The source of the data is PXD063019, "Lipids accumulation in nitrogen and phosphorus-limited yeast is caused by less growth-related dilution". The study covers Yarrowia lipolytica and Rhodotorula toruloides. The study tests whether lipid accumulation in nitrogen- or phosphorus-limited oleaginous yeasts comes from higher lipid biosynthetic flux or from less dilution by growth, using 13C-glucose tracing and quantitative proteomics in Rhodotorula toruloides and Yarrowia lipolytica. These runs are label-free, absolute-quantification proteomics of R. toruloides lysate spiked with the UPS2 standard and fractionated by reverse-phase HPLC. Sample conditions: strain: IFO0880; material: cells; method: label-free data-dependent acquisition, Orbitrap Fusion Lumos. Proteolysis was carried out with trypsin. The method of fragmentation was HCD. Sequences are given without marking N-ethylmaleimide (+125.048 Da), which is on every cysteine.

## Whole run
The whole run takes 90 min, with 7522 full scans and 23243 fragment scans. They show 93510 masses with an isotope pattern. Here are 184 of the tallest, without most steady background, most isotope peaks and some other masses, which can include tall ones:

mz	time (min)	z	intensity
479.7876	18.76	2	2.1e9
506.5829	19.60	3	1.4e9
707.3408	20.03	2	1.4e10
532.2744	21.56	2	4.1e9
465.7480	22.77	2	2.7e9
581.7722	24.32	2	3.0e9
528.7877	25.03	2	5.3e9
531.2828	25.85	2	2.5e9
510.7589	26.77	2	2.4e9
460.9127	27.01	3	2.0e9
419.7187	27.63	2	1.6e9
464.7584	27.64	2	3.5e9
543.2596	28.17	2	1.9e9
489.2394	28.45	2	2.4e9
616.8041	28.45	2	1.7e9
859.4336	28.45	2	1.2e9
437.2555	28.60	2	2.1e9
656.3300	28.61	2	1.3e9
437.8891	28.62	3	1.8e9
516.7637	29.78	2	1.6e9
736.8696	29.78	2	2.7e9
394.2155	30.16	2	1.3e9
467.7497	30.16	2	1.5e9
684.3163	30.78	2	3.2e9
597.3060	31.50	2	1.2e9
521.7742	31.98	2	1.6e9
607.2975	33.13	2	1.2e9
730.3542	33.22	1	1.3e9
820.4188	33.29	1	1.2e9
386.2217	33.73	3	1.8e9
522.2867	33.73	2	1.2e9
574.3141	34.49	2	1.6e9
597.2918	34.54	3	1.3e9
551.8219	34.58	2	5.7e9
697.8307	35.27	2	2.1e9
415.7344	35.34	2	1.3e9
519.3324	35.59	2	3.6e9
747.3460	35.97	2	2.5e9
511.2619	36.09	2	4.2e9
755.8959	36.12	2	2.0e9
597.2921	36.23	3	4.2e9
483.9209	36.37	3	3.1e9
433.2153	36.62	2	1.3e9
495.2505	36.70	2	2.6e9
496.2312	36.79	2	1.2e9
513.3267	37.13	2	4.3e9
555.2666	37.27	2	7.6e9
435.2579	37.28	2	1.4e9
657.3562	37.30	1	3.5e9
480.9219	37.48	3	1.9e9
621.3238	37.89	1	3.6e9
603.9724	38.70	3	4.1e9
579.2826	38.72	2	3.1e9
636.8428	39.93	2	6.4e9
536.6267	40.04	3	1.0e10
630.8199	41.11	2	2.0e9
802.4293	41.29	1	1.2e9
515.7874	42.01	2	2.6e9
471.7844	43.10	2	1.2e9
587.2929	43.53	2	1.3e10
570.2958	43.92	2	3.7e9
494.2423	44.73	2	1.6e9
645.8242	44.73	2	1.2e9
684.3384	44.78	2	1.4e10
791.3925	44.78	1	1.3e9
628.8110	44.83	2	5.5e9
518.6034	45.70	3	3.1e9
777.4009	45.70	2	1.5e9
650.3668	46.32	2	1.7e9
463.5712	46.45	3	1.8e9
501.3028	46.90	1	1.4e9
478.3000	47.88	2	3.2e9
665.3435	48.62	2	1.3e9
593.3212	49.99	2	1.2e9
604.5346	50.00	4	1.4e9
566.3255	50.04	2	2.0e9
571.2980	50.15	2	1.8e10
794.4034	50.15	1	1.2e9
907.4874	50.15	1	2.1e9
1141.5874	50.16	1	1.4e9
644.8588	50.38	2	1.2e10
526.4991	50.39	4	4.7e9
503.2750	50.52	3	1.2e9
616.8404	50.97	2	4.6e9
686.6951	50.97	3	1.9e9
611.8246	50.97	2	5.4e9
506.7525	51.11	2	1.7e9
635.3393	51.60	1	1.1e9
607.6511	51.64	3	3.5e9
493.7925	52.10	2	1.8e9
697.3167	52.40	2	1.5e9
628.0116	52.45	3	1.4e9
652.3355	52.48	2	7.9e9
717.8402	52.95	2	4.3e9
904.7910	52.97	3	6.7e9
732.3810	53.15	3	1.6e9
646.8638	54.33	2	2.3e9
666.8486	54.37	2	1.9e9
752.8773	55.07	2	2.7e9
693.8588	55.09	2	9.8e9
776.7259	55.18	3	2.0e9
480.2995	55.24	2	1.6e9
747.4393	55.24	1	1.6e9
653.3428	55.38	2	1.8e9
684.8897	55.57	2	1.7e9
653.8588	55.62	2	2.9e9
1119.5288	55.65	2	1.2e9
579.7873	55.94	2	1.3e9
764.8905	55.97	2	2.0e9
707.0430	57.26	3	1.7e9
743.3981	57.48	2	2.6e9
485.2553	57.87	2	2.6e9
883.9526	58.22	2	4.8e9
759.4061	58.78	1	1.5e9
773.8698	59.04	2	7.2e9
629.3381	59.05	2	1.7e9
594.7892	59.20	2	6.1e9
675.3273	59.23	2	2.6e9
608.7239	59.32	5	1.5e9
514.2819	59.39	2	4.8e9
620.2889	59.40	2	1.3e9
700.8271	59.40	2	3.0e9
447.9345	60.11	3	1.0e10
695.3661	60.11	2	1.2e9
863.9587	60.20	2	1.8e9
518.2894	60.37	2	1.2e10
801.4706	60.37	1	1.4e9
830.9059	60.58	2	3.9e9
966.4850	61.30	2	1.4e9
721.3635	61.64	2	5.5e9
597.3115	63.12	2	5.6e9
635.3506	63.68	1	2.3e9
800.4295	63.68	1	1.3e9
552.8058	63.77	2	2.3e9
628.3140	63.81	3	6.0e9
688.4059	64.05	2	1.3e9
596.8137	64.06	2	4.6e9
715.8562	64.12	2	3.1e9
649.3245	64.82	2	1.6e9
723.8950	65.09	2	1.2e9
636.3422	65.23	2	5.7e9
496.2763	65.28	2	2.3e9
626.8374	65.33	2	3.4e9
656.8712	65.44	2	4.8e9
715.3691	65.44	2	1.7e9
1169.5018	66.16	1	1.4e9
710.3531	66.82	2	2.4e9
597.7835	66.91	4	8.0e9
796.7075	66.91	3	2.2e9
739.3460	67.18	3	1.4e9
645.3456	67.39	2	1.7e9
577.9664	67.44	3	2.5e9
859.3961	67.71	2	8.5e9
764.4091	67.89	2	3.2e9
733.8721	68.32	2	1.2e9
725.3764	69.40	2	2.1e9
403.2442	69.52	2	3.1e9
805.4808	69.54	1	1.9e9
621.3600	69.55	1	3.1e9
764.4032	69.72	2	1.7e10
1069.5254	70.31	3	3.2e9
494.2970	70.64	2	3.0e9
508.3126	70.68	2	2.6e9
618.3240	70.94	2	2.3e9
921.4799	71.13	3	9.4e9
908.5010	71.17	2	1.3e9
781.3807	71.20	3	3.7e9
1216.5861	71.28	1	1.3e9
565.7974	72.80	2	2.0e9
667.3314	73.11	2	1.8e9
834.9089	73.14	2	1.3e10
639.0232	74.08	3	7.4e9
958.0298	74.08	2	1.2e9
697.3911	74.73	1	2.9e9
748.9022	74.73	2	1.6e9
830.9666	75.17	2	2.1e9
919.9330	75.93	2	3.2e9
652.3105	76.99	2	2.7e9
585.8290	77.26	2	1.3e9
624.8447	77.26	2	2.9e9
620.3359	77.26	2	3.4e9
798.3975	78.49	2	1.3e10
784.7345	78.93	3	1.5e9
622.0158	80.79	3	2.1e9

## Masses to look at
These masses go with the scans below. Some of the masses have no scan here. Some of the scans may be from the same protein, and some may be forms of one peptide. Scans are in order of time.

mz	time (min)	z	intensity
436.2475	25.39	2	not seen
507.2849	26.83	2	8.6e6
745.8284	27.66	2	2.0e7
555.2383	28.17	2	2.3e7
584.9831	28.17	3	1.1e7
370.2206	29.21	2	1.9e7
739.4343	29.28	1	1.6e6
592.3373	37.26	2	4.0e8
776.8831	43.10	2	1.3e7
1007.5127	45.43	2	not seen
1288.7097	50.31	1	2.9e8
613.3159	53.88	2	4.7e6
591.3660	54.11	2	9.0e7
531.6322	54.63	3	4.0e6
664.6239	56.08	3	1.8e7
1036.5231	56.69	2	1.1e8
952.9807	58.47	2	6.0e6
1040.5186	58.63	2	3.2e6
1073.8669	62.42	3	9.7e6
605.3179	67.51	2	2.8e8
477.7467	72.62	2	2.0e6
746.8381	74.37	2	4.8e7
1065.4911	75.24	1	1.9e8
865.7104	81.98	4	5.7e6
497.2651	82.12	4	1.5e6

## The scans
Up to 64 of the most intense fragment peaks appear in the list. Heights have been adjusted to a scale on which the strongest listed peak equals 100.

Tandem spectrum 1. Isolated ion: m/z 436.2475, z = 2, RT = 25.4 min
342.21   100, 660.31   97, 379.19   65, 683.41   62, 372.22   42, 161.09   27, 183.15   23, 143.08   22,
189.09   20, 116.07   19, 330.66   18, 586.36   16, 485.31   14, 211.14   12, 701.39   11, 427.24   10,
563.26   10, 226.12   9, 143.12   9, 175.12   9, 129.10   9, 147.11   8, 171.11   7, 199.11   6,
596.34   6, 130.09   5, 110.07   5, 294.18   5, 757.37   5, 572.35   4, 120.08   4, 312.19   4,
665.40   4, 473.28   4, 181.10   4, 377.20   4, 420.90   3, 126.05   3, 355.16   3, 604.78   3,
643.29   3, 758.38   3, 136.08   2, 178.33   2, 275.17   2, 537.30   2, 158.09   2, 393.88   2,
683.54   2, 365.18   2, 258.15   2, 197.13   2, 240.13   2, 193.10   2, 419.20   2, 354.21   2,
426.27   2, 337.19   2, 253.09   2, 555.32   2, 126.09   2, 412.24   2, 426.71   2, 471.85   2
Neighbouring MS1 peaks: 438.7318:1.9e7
ID: STPTLPQK 95%
What each peak is: 129.10 y1-H2O | 130.09 y1-NH3 | 147.11 y1 | 161.09 a2 | 171.11 int. TP-CO | 181.10 int. TP-H2O | 189.09 b2 | 199.11 int. TP | 226.12 int. PQ | 258.15 a3 | 275.17 y2 | 294.18 int. PTL-H2O | 312.19 int. PTL | 342.21 y6++ | 354.21 y3-H2O | 372.22 y3 | 427.24 prec-H2O++ | 485.31 y4 | 537.30 int. PTLPQ | 586.36 y5 | 665.40 y6-H2O | 683.41 y6
Probably mixed in: LPPGEAMR, 2+, precursor 435.73. Ions: 175.12 y1 | 211.14 b2 | 377.20 y3 | 563.26 y5 | 660.31 y6 | 757.37 y7

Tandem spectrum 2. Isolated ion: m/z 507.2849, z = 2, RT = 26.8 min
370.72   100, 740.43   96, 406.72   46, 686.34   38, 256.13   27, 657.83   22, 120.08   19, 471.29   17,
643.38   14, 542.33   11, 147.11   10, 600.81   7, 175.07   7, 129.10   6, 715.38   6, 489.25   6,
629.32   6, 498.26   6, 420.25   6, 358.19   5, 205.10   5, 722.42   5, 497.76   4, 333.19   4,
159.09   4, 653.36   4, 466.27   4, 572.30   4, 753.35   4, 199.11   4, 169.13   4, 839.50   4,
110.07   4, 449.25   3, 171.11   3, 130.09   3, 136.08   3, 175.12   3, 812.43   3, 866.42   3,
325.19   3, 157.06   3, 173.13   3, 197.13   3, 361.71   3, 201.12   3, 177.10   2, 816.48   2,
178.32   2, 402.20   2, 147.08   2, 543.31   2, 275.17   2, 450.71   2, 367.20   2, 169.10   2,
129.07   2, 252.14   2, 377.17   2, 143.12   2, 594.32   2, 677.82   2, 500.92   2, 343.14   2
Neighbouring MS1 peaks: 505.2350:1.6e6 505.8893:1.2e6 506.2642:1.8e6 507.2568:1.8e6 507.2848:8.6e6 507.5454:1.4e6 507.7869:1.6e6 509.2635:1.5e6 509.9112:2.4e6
ID: SSVPTAPVQK 99%
What each peak is: 129.10 y1-H2O | 130.09 y1-NH3 | 147.08 a2 | 147.11 y1 | 157.06 b2-H2O | 169.10 int. AP | 169.13 int. VP-CO | 171.11 int. PT-CO | 175.07 b2 | 197.13 int. VP | 199.11 int. PT | 256.13 b3-H2O | 275.17 y2 | 325.19 int. PVQ | 361.71 y7-H2O++ | 367.20 int. PTAP | 370.72 y7++ | 420.25 y8++ | 466.27 int. PTAPV | 471.29 y4 | 542.33 y5 | 594.32 int. PTAPVQ | 643.38 y6 | 722.42 y7-H2O | 740.43 y7 | 839.50 y8

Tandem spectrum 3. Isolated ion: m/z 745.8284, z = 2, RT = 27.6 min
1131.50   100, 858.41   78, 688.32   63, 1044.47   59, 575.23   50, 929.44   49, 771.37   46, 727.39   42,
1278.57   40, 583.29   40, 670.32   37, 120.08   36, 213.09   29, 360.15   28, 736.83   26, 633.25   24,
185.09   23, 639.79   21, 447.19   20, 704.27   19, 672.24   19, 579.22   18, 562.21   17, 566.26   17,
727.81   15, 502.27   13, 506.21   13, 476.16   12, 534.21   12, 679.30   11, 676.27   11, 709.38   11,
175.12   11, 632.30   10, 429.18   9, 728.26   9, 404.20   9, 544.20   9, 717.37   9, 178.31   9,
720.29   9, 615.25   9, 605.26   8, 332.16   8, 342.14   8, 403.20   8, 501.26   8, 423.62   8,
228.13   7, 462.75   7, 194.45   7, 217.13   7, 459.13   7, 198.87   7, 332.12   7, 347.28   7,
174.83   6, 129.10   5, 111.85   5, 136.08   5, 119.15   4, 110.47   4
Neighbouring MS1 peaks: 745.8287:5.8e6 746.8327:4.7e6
ID: DPFSDASTSPSHSR 99%
What each peak is: 120.08 Imm-F | 175.12 y1 | 185.09 a2 | 213.09 b2 | 332.16 a3 | 342.14 b3-H2O | 360.15 b3 | 429.18 b4-H2O | 447.19 b4 | 544.20 b5-H2O | 562.21 b5 | 566.26 y11++ | 583.29 y5 | 605.26 a6 | 633.25 b6 | 639.79 y12++ | 670.32 y6 | 679.30 y13-H2O++ | 688.32 y13++ | 720.29 b7 | 736.83 prec-H2O++ | 771.37 y7 | 858.41 y8 | 929.44 y9 | 1044.47 y10 | 1131.50 y11 | 1278.57 y12

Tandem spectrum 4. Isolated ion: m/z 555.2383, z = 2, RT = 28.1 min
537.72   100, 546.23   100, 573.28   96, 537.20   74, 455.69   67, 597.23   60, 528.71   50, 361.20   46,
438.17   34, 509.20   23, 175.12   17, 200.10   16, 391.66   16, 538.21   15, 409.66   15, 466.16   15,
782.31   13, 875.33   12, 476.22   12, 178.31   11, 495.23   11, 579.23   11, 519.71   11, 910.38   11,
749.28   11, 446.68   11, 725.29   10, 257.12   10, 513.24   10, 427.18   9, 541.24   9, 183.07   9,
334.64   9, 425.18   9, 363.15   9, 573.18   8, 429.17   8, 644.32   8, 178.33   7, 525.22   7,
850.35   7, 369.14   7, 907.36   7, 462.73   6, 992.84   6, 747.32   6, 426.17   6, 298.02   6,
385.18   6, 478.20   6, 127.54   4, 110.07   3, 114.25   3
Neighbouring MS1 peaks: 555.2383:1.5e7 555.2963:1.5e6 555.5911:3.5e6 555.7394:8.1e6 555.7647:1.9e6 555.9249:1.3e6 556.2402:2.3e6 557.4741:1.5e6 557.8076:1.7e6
ID: none found

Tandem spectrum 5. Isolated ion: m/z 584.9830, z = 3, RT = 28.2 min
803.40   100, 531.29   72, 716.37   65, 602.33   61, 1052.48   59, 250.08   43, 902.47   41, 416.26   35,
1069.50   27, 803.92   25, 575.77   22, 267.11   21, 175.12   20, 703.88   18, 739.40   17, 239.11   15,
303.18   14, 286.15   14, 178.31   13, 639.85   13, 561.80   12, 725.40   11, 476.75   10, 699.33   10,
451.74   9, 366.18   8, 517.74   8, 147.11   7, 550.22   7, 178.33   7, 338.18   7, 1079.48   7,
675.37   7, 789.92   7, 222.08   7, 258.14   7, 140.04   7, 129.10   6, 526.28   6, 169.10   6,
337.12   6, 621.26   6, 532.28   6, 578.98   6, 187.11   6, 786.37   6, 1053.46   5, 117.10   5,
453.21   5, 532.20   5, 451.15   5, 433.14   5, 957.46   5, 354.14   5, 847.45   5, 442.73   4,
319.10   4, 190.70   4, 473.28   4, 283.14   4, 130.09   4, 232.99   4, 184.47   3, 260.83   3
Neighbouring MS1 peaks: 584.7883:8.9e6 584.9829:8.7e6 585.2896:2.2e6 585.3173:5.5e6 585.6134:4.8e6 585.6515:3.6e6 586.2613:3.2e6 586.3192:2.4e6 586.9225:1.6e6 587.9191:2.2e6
ID: RREEPGGAVVAVGAGAEK 95%
What each peak is: 129.10 y1-H2O | 130.09 y1-NH3 | 147.11 y1 | 258.14 y2-H2O | 286.15 b4++ | 476.75 b9++ | 526.28 b10++ | 532.28 y6 | 561.80 b11++ | 578.98 prec-H2O+++ | 602.33 b12-H2O++ | 639.85 b13++ | 675.37 b14++ | 703.88 b15++ | 739.40 b16++ | 789.92 y17-H2O++ | 803.92 b17++

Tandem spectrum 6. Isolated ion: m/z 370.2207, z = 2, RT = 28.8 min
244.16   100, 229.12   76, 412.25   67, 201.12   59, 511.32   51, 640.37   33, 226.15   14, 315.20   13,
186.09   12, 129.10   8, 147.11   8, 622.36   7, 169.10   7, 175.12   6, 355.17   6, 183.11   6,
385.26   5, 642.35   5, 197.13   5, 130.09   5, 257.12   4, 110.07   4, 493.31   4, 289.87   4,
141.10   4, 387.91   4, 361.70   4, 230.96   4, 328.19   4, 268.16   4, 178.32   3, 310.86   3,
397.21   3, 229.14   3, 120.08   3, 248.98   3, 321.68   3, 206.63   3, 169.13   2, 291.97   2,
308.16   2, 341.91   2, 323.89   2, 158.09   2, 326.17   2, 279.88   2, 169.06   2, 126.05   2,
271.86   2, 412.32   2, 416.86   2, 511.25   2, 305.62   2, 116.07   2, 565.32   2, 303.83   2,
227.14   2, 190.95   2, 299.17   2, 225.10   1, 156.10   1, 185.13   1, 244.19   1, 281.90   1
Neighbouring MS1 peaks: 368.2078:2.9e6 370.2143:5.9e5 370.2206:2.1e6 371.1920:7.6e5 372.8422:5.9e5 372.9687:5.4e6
ID: VEVPAPK 99%
What each peak is: 129.10 y1-H2O | 130.09 y1-NH3 | 141.10 int. PA-CO | 147.11 y1 | 169.10 int. PA | 169.13 int. VP-CO | 197.13 int. VP | 201.12 a2 | 206.63 y4++ | 226.15 y2-H2O | 227.14 y2-NH3 | 229.12 b2 | 244.16 y2 | 268.16 int. VPA | 308.16 int. EVP-H2O | 315.20 y3 | 326.17 int. EVP | 328.19 b3 | 397.21 int. EVPA | 412.25 y4 | 511.32 y5 | 622.36 y6-H2O | 640.37 y6

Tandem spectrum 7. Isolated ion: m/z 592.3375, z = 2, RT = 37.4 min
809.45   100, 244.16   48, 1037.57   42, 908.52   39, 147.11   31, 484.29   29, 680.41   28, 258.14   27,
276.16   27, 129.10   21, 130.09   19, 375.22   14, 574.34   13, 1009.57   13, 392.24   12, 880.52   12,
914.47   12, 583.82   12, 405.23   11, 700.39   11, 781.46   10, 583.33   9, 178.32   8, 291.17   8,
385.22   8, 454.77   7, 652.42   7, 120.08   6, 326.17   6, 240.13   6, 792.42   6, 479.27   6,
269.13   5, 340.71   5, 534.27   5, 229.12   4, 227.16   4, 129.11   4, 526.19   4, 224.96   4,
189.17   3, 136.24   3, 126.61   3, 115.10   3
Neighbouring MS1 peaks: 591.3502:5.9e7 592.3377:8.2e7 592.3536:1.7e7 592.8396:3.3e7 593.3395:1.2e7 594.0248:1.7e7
ID: RVEVPVEVEK 99%
What each peak is: 129.10 y1-H2O | 130.09 y1-NH3 | 147.11 y1 | 229.12 int. VE | 258.14 y2-H2O | 276.16 y2 | 291.17 b5++ | 326.17 int. EVP | 340.71 b6++ | 375.22 y3 | 385.22 b3 | 405.23 b7++ | 454.77 b8++ | 484.29 b4 | 583.33 prec-H2O++ | 583.82 prec-NH3++ | 652.42 a6 | 680.41 b6 | 700.39 y6 | 781.46 y7-H2O | 792.42 b7-NH3 | 809.45 b7 | 880.52 a8 | 908.52 b8 | 1009.57 y9-H2O | 1037.57 b9

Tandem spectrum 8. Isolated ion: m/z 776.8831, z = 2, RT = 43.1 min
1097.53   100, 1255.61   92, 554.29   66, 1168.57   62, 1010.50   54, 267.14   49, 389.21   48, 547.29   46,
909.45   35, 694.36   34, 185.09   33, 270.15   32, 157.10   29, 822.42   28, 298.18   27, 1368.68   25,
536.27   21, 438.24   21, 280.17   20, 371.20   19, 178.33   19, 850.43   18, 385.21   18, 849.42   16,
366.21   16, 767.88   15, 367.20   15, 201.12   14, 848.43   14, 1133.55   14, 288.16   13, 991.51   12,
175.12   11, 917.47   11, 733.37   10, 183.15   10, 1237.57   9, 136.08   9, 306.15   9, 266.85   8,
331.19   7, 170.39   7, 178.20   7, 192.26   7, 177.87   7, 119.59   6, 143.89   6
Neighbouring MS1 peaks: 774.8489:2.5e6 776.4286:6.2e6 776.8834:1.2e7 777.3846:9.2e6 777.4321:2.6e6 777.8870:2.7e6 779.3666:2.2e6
ID: SPLSASTSQFPSSTR 99%
What each peak is: 157.10 a2 | 175.12 y1 | 185.09 b2 | 201.12 int. LS | 280.17 b3-H2O | 298.18 b3 | 367.20 b4-H2O | 385.21 b4 | 438.24 b5-H2O | 547.29 y5 | 694.36 y6 | 733.37 y14++ | 767.88 prec-H2O++ | 822.42 y7 | 909.45 y8 | 1010.50 y9 | 1097.53 y10 | 1168.57 y11 | 1255.61 y12 | 1368.68 y13

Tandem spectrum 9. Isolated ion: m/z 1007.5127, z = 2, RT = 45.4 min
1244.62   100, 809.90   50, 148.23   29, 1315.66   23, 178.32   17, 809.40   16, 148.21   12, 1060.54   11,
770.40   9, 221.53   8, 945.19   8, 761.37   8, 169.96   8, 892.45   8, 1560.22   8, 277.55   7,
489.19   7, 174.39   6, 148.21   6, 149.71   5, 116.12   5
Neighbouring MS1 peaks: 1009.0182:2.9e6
ID: LLTQDQAPSPAQVASSSSAR 60%
What each peak is: 770.40 b7 | 892.45 y9 | 1060.54 y11 | 1244.62 y13 | 1315.66 y14

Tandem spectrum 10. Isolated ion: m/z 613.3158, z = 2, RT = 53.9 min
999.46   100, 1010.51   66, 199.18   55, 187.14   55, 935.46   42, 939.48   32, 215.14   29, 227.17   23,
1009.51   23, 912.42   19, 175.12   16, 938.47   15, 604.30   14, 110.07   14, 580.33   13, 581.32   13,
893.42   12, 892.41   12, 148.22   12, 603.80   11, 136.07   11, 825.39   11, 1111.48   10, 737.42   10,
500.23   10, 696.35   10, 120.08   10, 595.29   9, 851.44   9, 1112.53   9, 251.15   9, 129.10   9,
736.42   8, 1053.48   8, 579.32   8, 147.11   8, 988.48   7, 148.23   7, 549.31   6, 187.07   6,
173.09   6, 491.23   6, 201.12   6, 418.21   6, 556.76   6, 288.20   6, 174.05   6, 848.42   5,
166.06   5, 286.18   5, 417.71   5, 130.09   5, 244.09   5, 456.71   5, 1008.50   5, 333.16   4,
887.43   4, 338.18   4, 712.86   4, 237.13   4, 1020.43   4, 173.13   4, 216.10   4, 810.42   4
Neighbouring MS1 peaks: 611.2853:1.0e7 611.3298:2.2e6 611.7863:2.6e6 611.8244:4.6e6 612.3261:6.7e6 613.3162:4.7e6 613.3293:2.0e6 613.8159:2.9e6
ID: LLSSEM(+15.99)NFLR 99%
What each peak is: 120.08 Imm-F | 175.12 y1 | 199.18 a2 | 227.17 b2 | 288.20 y2 | 456.71 y7++ | 491.23 y8-H2O++ | 500.23 y8++ | 549.31 y4 | 556.76 y9++ | 604.30 prec-H2O++ | 696.35 y5 | 825.39 y6 | 848.42 y7-CH4SO | 912.42 y7 | 935.46 y8-CH4SO | 999.46 y8 | 1112.53 y9

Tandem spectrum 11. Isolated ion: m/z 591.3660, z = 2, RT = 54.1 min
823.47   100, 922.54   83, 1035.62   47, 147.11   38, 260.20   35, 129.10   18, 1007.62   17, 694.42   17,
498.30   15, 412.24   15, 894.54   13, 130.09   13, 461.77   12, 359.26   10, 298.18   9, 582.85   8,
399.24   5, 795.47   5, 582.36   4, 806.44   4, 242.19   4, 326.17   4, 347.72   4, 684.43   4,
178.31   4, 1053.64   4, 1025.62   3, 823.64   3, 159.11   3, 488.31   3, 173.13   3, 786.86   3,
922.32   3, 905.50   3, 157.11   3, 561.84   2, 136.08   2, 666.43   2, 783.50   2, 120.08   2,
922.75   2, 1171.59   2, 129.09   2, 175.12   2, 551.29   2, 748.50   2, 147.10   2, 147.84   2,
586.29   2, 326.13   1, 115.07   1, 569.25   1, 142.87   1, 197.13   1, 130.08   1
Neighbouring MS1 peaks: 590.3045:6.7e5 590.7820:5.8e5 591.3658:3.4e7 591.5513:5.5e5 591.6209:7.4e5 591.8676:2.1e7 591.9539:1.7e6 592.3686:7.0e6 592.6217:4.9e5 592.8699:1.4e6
ID: RIEVPVEVIK 99%
What each peak is: 129.10 y1-H2O | 130.09 y1-NH3 | 147.11 y1 | 197.13 int. VP | 242.19 y2-H2O | 260.20 y2 | 298.18 b5++ | 326.17 int. EVP | 347.72 b6++ | 359.26 y3 | 399.24 b3 | 412.24 b7++ | 461.77 b8++ | 488.31 y4 | 498.30 b4 | 582.36 prec-H2O++ | 582.85 prec-NH3++ | 666.43 a6 | 684.43 y6 | 694.42 b6 | 783.50 y7 | 795.47 a7 | 806.44 b7-NH3 | 823.47 b7 | 894.54 a8 | 922.54 b8 | 1007.62 y9-H2O | 1025.62 y9 | 1035.62 b9

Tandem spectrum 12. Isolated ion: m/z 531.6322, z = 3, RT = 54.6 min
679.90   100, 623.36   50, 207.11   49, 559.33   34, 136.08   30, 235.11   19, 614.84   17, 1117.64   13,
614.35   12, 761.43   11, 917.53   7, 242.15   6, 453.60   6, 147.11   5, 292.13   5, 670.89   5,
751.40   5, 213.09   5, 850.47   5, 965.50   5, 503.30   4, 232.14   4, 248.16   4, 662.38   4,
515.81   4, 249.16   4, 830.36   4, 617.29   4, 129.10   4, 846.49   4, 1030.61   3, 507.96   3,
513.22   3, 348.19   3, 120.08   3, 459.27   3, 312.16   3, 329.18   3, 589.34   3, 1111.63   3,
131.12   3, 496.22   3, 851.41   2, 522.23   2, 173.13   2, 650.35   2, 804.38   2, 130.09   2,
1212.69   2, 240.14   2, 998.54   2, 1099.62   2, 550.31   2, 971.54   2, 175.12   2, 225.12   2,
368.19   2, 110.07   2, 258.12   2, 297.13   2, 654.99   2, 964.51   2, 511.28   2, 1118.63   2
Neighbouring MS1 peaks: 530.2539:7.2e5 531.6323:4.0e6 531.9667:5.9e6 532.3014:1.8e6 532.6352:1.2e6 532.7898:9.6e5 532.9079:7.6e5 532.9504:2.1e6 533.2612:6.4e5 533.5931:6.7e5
ID: AYLQSLATRPMLTK 99%
What each peak is: 129.10 y1-H2O | 130.09 y1-NH3 | 136.08 Imm-Y | 147.11 y1 | 207.11 a2 | 235.11 b2 | 242.15 int. LQ | 248.16 y2 | 329.18 int. LQS | 348.19 b3 | 453.60 y12+++ | 459.27 y8++ | 507.96 y13+++ | 515.81 y9++ | 559.33 y10++ | 589.34 y5 | 614.35 y11-H2O++ | 614.84 y11-NH3++ | 623.36 y11++ | 670.89 y12-H2O++ | 679.90 y12++ | 761.43 y13++ | 846.49 y7 | 917.53 y8 | 1030.61 y9 | 1117.64 y10

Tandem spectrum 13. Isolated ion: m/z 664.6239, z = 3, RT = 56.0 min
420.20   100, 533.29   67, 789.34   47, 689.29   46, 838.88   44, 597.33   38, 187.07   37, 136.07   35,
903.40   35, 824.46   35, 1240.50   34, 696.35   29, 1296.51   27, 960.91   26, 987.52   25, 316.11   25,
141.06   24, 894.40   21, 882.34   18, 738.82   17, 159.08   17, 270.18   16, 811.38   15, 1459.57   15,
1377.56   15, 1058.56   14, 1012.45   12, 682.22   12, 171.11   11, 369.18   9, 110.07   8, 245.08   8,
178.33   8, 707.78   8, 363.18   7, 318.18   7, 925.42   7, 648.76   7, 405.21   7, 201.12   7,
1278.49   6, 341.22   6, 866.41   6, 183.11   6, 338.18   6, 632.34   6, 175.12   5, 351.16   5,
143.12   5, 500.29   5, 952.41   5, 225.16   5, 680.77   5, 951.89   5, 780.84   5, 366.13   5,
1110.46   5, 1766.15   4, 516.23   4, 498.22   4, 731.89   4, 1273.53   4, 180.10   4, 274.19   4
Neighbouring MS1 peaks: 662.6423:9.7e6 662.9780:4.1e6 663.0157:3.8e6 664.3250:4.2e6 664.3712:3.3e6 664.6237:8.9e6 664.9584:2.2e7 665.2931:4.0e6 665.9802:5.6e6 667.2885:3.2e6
ID: ADEVTVHCSNDYLGMGR 99%
What each peak is: 110.07 Imm-H | 136.07 Imm-Y | 159.08 a2 | 175.12 y1 | 183.11 int. VT-H2O | 187.07 b2 | 201.12 int. VT | 245.08 int. DE | 316.11 b3 | 338.18 int. TVH | 363.18 y3 | 420.20 y4 | 498.22 b5-H2O | 516.23 b5 | 533.29 y5 | 648.76 b11++ | 680.77 y11-NH3++ | 689.29 y11++ | 696.35 y6 | 738.82 y12++ | 780.84 y13-NH3++ | 789.34 y13++ | 811.38 y7 | 838.88 y14++ | 894.40 y15-H2O++ | 903.40 y15++ | 925.42 y8 | 952.41 y16-NH3++ | 960.91 y16++ | 1012.45 y9 | 1240.50 y10 | 1278.49 b11-H2O | 1296.51 b11 | 1377.56 y11 | 1459.57 b12
Probably mixed in: VAVAYGGLPPEVR, 2+, precursor 664.37. Ions: 171.11 b2 | 270.18 b3 | 274.19 y2 | 341.22 b4 | 597.33 y5 | 824.46 y8 | 987.52 y9 | 1058.56 y10

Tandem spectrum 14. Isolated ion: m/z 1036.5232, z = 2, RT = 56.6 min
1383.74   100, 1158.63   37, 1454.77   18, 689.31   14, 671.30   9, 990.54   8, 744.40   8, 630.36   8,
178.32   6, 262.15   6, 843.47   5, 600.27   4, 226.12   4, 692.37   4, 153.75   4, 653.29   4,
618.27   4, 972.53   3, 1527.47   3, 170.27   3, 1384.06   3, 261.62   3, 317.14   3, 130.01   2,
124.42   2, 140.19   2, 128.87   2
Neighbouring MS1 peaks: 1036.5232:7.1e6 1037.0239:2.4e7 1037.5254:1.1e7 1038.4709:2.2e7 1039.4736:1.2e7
ID: ATETSQAPQPAFVNPASISR 90%
What each peak is: 226.12 int. PQ | 262.15 y2 | 600.27 b6-H2O | 618.27 b6 | 630.36 y6 | 671.30 b7-H2O | 689.31 b7 | 692.37 y13++ | 744.40 y7 | 843.47 y8 | 972.53 y9-H2O | 990.54 y9 | 1158.63 y11 | 1383.74 y13 | 1454.77 y14

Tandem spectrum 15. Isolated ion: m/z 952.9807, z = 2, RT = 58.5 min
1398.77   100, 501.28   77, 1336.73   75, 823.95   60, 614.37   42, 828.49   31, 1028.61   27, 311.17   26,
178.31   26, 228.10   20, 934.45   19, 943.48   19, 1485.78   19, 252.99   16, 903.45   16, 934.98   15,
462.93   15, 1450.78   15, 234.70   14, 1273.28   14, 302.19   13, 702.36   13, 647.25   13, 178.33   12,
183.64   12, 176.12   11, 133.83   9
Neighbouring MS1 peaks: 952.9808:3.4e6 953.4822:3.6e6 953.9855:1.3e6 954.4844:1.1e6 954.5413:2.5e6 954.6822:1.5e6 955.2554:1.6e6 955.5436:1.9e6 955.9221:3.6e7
ID: SSASSSPDSASLTILPTQR 90%
What each peak is: 228.10 b3-H2O | 501.28 y4 | 614.37 y5 | 828.49 y7 | 1028.61 y9 | 1398.77 y13 | 1485.78 y14

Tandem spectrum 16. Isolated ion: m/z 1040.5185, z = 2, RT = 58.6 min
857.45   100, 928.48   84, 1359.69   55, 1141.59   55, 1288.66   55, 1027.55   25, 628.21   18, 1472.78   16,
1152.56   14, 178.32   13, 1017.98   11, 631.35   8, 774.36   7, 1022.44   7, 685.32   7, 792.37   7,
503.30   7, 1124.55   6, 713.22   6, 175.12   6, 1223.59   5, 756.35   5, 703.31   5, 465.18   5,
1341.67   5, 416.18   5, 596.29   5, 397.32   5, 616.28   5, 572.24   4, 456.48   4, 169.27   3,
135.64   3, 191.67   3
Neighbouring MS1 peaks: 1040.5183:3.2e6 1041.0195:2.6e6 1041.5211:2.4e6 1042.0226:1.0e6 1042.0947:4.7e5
ID: ASTSSSSLAFNVAPEQSQLR 99%
What each peak is: 175.12 y1 | 416.18 b5-H2O | 503.30 y4 | 631.35 y5 | 774.36 b9-H2O | 792.37 b9 | 857.45 y7 | 928.48 y8 | 1027.55 y9 | 1141.59 y10 | 1152.56 b12 | 1223.59 b13 | 1288.66 y11 | 1341.67 y12-H2O | 1359.69 y12 | 1472.78 y13

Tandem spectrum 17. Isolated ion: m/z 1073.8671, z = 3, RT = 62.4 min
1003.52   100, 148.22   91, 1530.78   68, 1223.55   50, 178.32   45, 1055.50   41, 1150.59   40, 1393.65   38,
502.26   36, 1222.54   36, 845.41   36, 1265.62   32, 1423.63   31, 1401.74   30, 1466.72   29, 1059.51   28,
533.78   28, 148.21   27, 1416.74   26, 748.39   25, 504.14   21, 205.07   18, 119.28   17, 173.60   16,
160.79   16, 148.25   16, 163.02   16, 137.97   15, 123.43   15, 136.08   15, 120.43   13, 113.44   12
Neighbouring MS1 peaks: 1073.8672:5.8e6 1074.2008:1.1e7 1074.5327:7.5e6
ID: RLAASTSNLSTLADEPAQQDFPSAGTTGSLGR 90%
What each peak is: 502.26 y11++ | 748.39 y8 | 845.41 y17++ | 1003.52 y11 | 1059.51 y21++ | 1150.59 y12 | 1265.62 y13 | 1401.74 b14 | 1466.72 y30-H2O++ | 1530.78 b15

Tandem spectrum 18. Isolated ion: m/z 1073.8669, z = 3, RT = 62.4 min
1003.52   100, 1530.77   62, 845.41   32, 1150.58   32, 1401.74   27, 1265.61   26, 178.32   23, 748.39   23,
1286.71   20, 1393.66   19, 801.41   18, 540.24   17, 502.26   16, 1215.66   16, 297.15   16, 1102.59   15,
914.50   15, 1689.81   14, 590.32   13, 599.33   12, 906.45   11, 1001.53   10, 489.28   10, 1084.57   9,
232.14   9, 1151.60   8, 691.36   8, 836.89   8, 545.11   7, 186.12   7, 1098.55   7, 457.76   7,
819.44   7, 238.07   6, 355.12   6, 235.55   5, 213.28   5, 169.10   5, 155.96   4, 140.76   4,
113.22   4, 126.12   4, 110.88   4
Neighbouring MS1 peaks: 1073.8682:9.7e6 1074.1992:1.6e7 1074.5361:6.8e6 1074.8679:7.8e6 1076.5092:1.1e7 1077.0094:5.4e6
The same precursor as scan 17 and at about the same time. Shared peaks include that scan's b14, b15, y8, y11, y11++, y12, y13 and y17++.
ID: RLAASTSNLSTLADEPAQQDFPSAGTTGSLGR 99%
What each peak is: 169.10 int. PA | 232.14 y2 | 297.15 int. PAQ | 457.76 b9++ | 489.28 y5 | 502.26 y11++ | 540.24 int. PAQQD | 590.32 y6 | 599.33 b12-H2O++ | 691.36 y7 | 748.39 y8 | 801.41 b8 | 819.44 y9 | 836.89 y17-NH3++ | 845.41 y17++ | 906.45 y10 | 914.50 b9 | 1001.53 b10 | 1003.52 y11 | 1084.57 b11-H2O | 1102.59 b11 | 1150.58 y12 | 1215.66 b12 | 1265.61 y13 | 1286.71 b13 | 1393.66 y14 | 1401.74 b14 | 1530.77 b15 | 1689.81 y17

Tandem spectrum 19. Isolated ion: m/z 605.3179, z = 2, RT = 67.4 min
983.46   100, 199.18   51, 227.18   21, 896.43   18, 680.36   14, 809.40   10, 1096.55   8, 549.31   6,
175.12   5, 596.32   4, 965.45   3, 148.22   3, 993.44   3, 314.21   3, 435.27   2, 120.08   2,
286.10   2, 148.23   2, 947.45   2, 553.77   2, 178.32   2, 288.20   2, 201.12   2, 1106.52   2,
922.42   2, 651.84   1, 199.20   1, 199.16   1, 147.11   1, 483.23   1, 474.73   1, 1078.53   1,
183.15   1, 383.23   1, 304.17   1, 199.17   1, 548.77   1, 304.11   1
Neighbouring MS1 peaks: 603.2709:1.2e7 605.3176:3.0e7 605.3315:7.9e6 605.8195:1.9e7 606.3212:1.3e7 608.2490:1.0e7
Compared with scan 10, the neutral mass is about 16.00 Da lighter. The peaks in common include that scan's b2, y1, y2 and y4. Shifted by that mass: that scan's y5 to 680.36, y6 to 809.40, y7 to 896.43, y8 to 983.46, y9 to 1096.55.
ID: LLSSEMNFLR 99%
What each peak is: 120.08 Imm-F | 175.12 y1 | 199.18 a2 | 201.12 int. LS | 227.18 b2 | 286.10 int. SSE-H2O | 288.20 y2 | 304.11 int. SSE | 314.21 b3 | 383.23 b4-H2O | 435.27 y3 | 483.23 y8-H2O++ | 549.31 y4 | 596.32 prec-H2O++ | 680.36 y5 | 809.40 y6 | 896.43 y7 | 965.45 y8-H2O | 983.46 y8 | 1078.53 y9-H2O | 1096.55 y9

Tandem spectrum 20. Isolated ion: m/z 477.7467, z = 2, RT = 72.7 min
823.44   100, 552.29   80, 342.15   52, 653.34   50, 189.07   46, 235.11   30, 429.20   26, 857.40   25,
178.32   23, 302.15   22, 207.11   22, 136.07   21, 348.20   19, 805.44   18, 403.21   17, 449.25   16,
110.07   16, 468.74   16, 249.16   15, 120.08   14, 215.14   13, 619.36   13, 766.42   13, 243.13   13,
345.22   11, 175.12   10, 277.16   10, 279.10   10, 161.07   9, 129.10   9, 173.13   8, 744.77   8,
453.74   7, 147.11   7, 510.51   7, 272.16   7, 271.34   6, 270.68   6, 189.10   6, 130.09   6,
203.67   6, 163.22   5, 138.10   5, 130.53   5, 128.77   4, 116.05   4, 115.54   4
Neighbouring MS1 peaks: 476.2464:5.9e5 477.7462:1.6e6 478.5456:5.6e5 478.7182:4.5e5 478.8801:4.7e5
ID: MGLTPLHW 98%
What each peak is: 110.07 Imm-H | 161.07 a2 | 189.07 b2 | 215.14 int. LT | 272.16 int. GLT | 302.15 b3 | 342.15 y2 | 449.25 int. TPLH | 468.74 prec-H2O++ | 552.29 y4 | 653.34 y5 | 766.42 y6 | 823.44 y7

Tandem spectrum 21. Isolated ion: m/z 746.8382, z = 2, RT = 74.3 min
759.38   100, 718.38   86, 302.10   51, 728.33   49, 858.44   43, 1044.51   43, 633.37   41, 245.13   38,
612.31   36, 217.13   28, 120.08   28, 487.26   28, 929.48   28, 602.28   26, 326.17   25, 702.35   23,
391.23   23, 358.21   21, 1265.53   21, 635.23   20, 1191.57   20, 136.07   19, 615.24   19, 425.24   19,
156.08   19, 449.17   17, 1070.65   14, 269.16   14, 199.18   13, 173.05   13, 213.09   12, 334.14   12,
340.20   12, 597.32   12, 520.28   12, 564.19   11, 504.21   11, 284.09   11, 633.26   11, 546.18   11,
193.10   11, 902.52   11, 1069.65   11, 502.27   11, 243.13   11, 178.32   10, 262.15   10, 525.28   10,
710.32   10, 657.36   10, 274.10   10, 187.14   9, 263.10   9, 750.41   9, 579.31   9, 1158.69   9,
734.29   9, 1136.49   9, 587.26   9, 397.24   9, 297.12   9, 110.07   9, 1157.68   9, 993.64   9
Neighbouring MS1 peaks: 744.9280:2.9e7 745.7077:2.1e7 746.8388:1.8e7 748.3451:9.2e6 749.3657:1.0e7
ID: DGEFDAVFSNAALH 99%
What each peak is: 110.07 Imm-H | 120.08 Imm-F | 156.08 y1 | 173.05 b2 | 263.10 int. FD | 269.16 y2 | 274.10 a3 | 284.09 b3-H2O | 302.10 b3 | 334.14 int. GEF | 340.20 y3 | 449.17 b4 | 525.28 y5 | 546.18 b5-H2O | 564.19 b5 | 612.31 y6 | 635.23 b6 | 734.29 b7 | 759.38 y7 | 858.44 y8 | 929.48 y9 | 1044.51 y10 | 1191.57 y11

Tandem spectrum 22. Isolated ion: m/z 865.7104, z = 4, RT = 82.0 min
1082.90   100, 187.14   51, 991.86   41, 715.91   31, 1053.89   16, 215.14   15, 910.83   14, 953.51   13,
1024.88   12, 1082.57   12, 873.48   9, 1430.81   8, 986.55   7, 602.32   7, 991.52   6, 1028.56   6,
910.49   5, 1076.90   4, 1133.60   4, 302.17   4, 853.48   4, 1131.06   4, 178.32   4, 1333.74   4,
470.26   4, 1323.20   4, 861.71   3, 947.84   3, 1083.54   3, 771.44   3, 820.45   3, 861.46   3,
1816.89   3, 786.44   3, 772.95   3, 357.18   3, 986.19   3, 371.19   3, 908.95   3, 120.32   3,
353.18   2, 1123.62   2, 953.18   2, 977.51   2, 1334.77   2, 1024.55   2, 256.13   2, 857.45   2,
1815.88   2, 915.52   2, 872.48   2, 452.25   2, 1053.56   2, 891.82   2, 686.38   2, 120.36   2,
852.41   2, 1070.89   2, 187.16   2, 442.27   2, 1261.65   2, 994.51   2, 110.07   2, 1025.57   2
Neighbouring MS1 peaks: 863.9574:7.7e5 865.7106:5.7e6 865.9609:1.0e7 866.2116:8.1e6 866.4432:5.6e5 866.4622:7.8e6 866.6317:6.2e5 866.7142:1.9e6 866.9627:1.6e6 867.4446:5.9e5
ID: TISSVDQGDVFRVPESAQLPPLHISALPASTAR 90%
What each peak is: 110.07 Imm-H | 187.14 a2 | 215.14 b2 | 256.13 int. PAS | 302.17 b3 | 371.19 b4-H2O | 470.26 b5-H2O | 602.32 y6 | 715.91 y14++ | 786.44 y8 | 861.46 prec-NH3++++ | 861.71 prec-NH3++++ 13C | 873.48 y9 | 910.49 y26+++ | 910.83 y26+++ 13C | 915.52 y18++ | 953.18 y27+++ | 953.51 b27+++ | 986.55 y10 | 991.52 y28+++ | 1024.55 y29+++ | 1028.56 y20++ | 1053.56 y30+++ | 1082.57 y31+++ | 1123.62 y11 | 1333.74 y13 | 1430.81 y14
Probably mixed in: IENLQGVANFDEILR, 2+, precursor 865.96. Ions: 357.18 b3 | 977.51 y8 | 1133.60 y10 | 1261.65 y11

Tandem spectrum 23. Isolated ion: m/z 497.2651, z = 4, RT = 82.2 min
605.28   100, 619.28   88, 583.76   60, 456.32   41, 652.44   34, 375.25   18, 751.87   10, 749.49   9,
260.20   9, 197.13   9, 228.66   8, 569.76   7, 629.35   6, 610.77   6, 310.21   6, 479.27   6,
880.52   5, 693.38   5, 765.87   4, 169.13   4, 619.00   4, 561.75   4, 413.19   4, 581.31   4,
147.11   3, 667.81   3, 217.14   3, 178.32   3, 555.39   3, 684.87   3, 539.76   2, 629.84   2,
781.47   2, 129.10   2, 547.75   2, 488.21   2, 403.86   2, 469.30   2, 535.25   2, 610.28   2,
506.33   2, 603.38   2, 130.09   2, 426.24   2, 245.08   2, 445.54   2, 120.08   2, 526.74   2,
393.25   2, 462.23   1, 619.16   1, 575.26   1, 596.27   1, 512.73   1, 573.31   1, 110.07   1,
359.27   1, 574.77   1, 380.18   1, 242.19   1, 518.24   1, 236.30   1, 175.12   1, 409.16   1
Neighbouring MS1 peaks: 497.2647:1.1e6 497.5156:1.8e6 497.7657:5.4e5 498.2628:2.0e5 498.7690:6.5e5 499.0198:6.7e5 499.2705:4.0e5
ID: unknown

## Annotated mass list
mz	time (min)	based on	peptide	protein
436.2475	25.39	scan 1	STPTLPQK	dual-specificity kinase (A0A0K3C8J3)
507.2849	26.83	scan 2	SSVPTAPVQK	dual-specificity kinase (A0A0K3C8J3)
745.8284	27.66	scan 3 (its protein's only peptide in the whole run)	DPFSDASTSPSHSR	Pal1 cell morphology family protein (A0A2T0AFR7) (rests on one peptide)
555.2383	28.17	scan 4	unlabelled	-
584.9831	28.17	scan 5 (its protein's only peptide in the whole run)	RREEPGGAVVAVGAGAEK	Proteophosphoglycan 5 (A0A0K3C4D8) (rests on one peptide)
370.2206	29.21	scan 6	VEVPAPK	BY PROTMAP: gi|342320351|gb|EGU12292.1| putative Tubulin binding protein [Rhodotorula glutinis ATCC 204091] (A0A0K3CRB4)
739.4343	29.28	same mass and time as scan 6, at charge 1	VEVPAPK	BY PROTMAP: gi|342320351|gb|EGU12292.1| putative Tubulin binding protein [Rhodotorula glutinis ATCC 204091] (A0A0K3CRB4)
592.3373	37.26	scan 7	RVEVPVEVEK	BY PROTMAP: gi|342320351|gb|EGU12292.1| putative Tubulin binding protein [Rhodotorula glutinis ATCC 204091] (A0A0K3CRB4)
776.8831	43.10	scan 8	SPLSASTSQFPSSTR	dual-specificity kinase (A0A0K3C8J3)
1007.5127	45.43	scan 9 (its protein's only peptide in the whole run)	LLTQDQAPSPAQVASSSSAR (uncertain)	GTP cyclohydrolase II (A0A0K3C9F8), if the peptide is right (rests on one peptide)
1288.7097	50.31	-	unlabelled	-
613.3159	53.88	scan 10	LLSSEM(+15.99)NFLR	(2E,6E)-farnesyl diphosphate synthase (A0A0K3C4P3)
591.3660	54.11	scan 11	RIEVPVEVIK	BY PROTMAP: gi|342320351|gb|EGU12292.1| putative Tubulin binding protein [Rhodotorula glutinis ATCC 204091] (A0A0K3CRB4)
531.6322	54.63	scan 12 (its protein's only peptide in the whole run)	AYLQSLATRPMLTK	FGENESH: predicted gene_2.392 protein (A0A0K3C9P9) (rests on one peptide)
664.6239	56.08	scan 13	ADEVTVHCSNDYLGMGR	5-aminolevulinate synthase (A0A0K3CB84)
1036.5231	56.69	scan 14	ATETSQAPQPAFVNPASISR	5-aminolevulinate synthase (A0A0K3CB84)
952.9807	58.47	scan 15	SSASSSPDSASLTILPTQR	(2E,6E)-farnesyl diphosphate synthase (A0A0K3C4P3)
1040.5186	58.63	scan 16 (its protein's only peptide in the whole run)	ASTSSSSLAFNVAPEQSQLR	BY PROTMAP: gi|472582832|gb|EMS20503.1| MADS-box transcription factor [Rhodosporidium toruloides NP11] gi|647402089|emb|CDR48397.1| RHTO0S17e02762g1_1 [Rhodosporidium toruloides] (A0A0K3CNT5) (rests on one peptide)
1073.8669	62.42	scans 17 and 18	RLAASTSNLSTLADEPAQQDFPSAGTTGSLGR	dual-specificity kinase (A0A0K3C8J3)
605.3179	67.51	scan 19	LLSSEMNFLR	(2E,6E)-farnesyl diphosphate synthase (A0A0K3C4P3)
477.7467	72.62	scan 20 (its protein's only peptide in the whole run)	MGLTPLHW	Palmitoyltransferase (A0A2S9ZYS6) (rests on one peptide)
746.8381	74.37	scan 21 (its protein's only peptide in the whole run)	DGEFDAVFSNAALH	Cyclopropane-fatty-acyl-phospholipid synthase (A0A0K3CDA0) (rests on one peptide)
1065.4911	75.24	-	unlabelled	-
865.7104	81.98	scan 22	TISSVDQGDVFRVPESAQLPPLHISALPASTAR	dual-specificity kinase (A0A0K3C8J3)
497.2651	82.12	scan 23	unlabelled	-

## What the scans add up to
- Scans 1, 2, 8, 17, 18 and 22: 5 peptides of dual-specificity kinase (FGENESH: predicted gene_1.651, A0A0K3C8J3). These scans cover residues 228-235, 867-881, 1118-1149, 1329-1361 and 1369-1378 of its 2189 residues.
- Scans 6, 7 and 11: 3 peptides of BY PROTMAP: gi|342320351|gb|EGU12292.1| putative Tubulin binding protein [Rhodotorula glutinis ATCC 204091] (FGENESH: predicted gene_18.55, A0A0K3CRB4). These scans cover residues 1167-1176, 1185-1194 and 1248-1254 of its 2701 residues.
- Scans 10, 15 and 19: 2 peptides of (2E,6E)-farnesyl diphosphate synthase (FGENESH: predicted gene_1.470, A0A0K3C4P3). These scans cover residues 82-91 and 194-212 of its 512 residues.
- Scans 13 and 14: 2 peptides of 5-aminolevulinate synthase (FGENESH: predicted gene_1.272, A0A0K3CB84). These scans cover residues 117-136 and 209-225 of its 646 residues.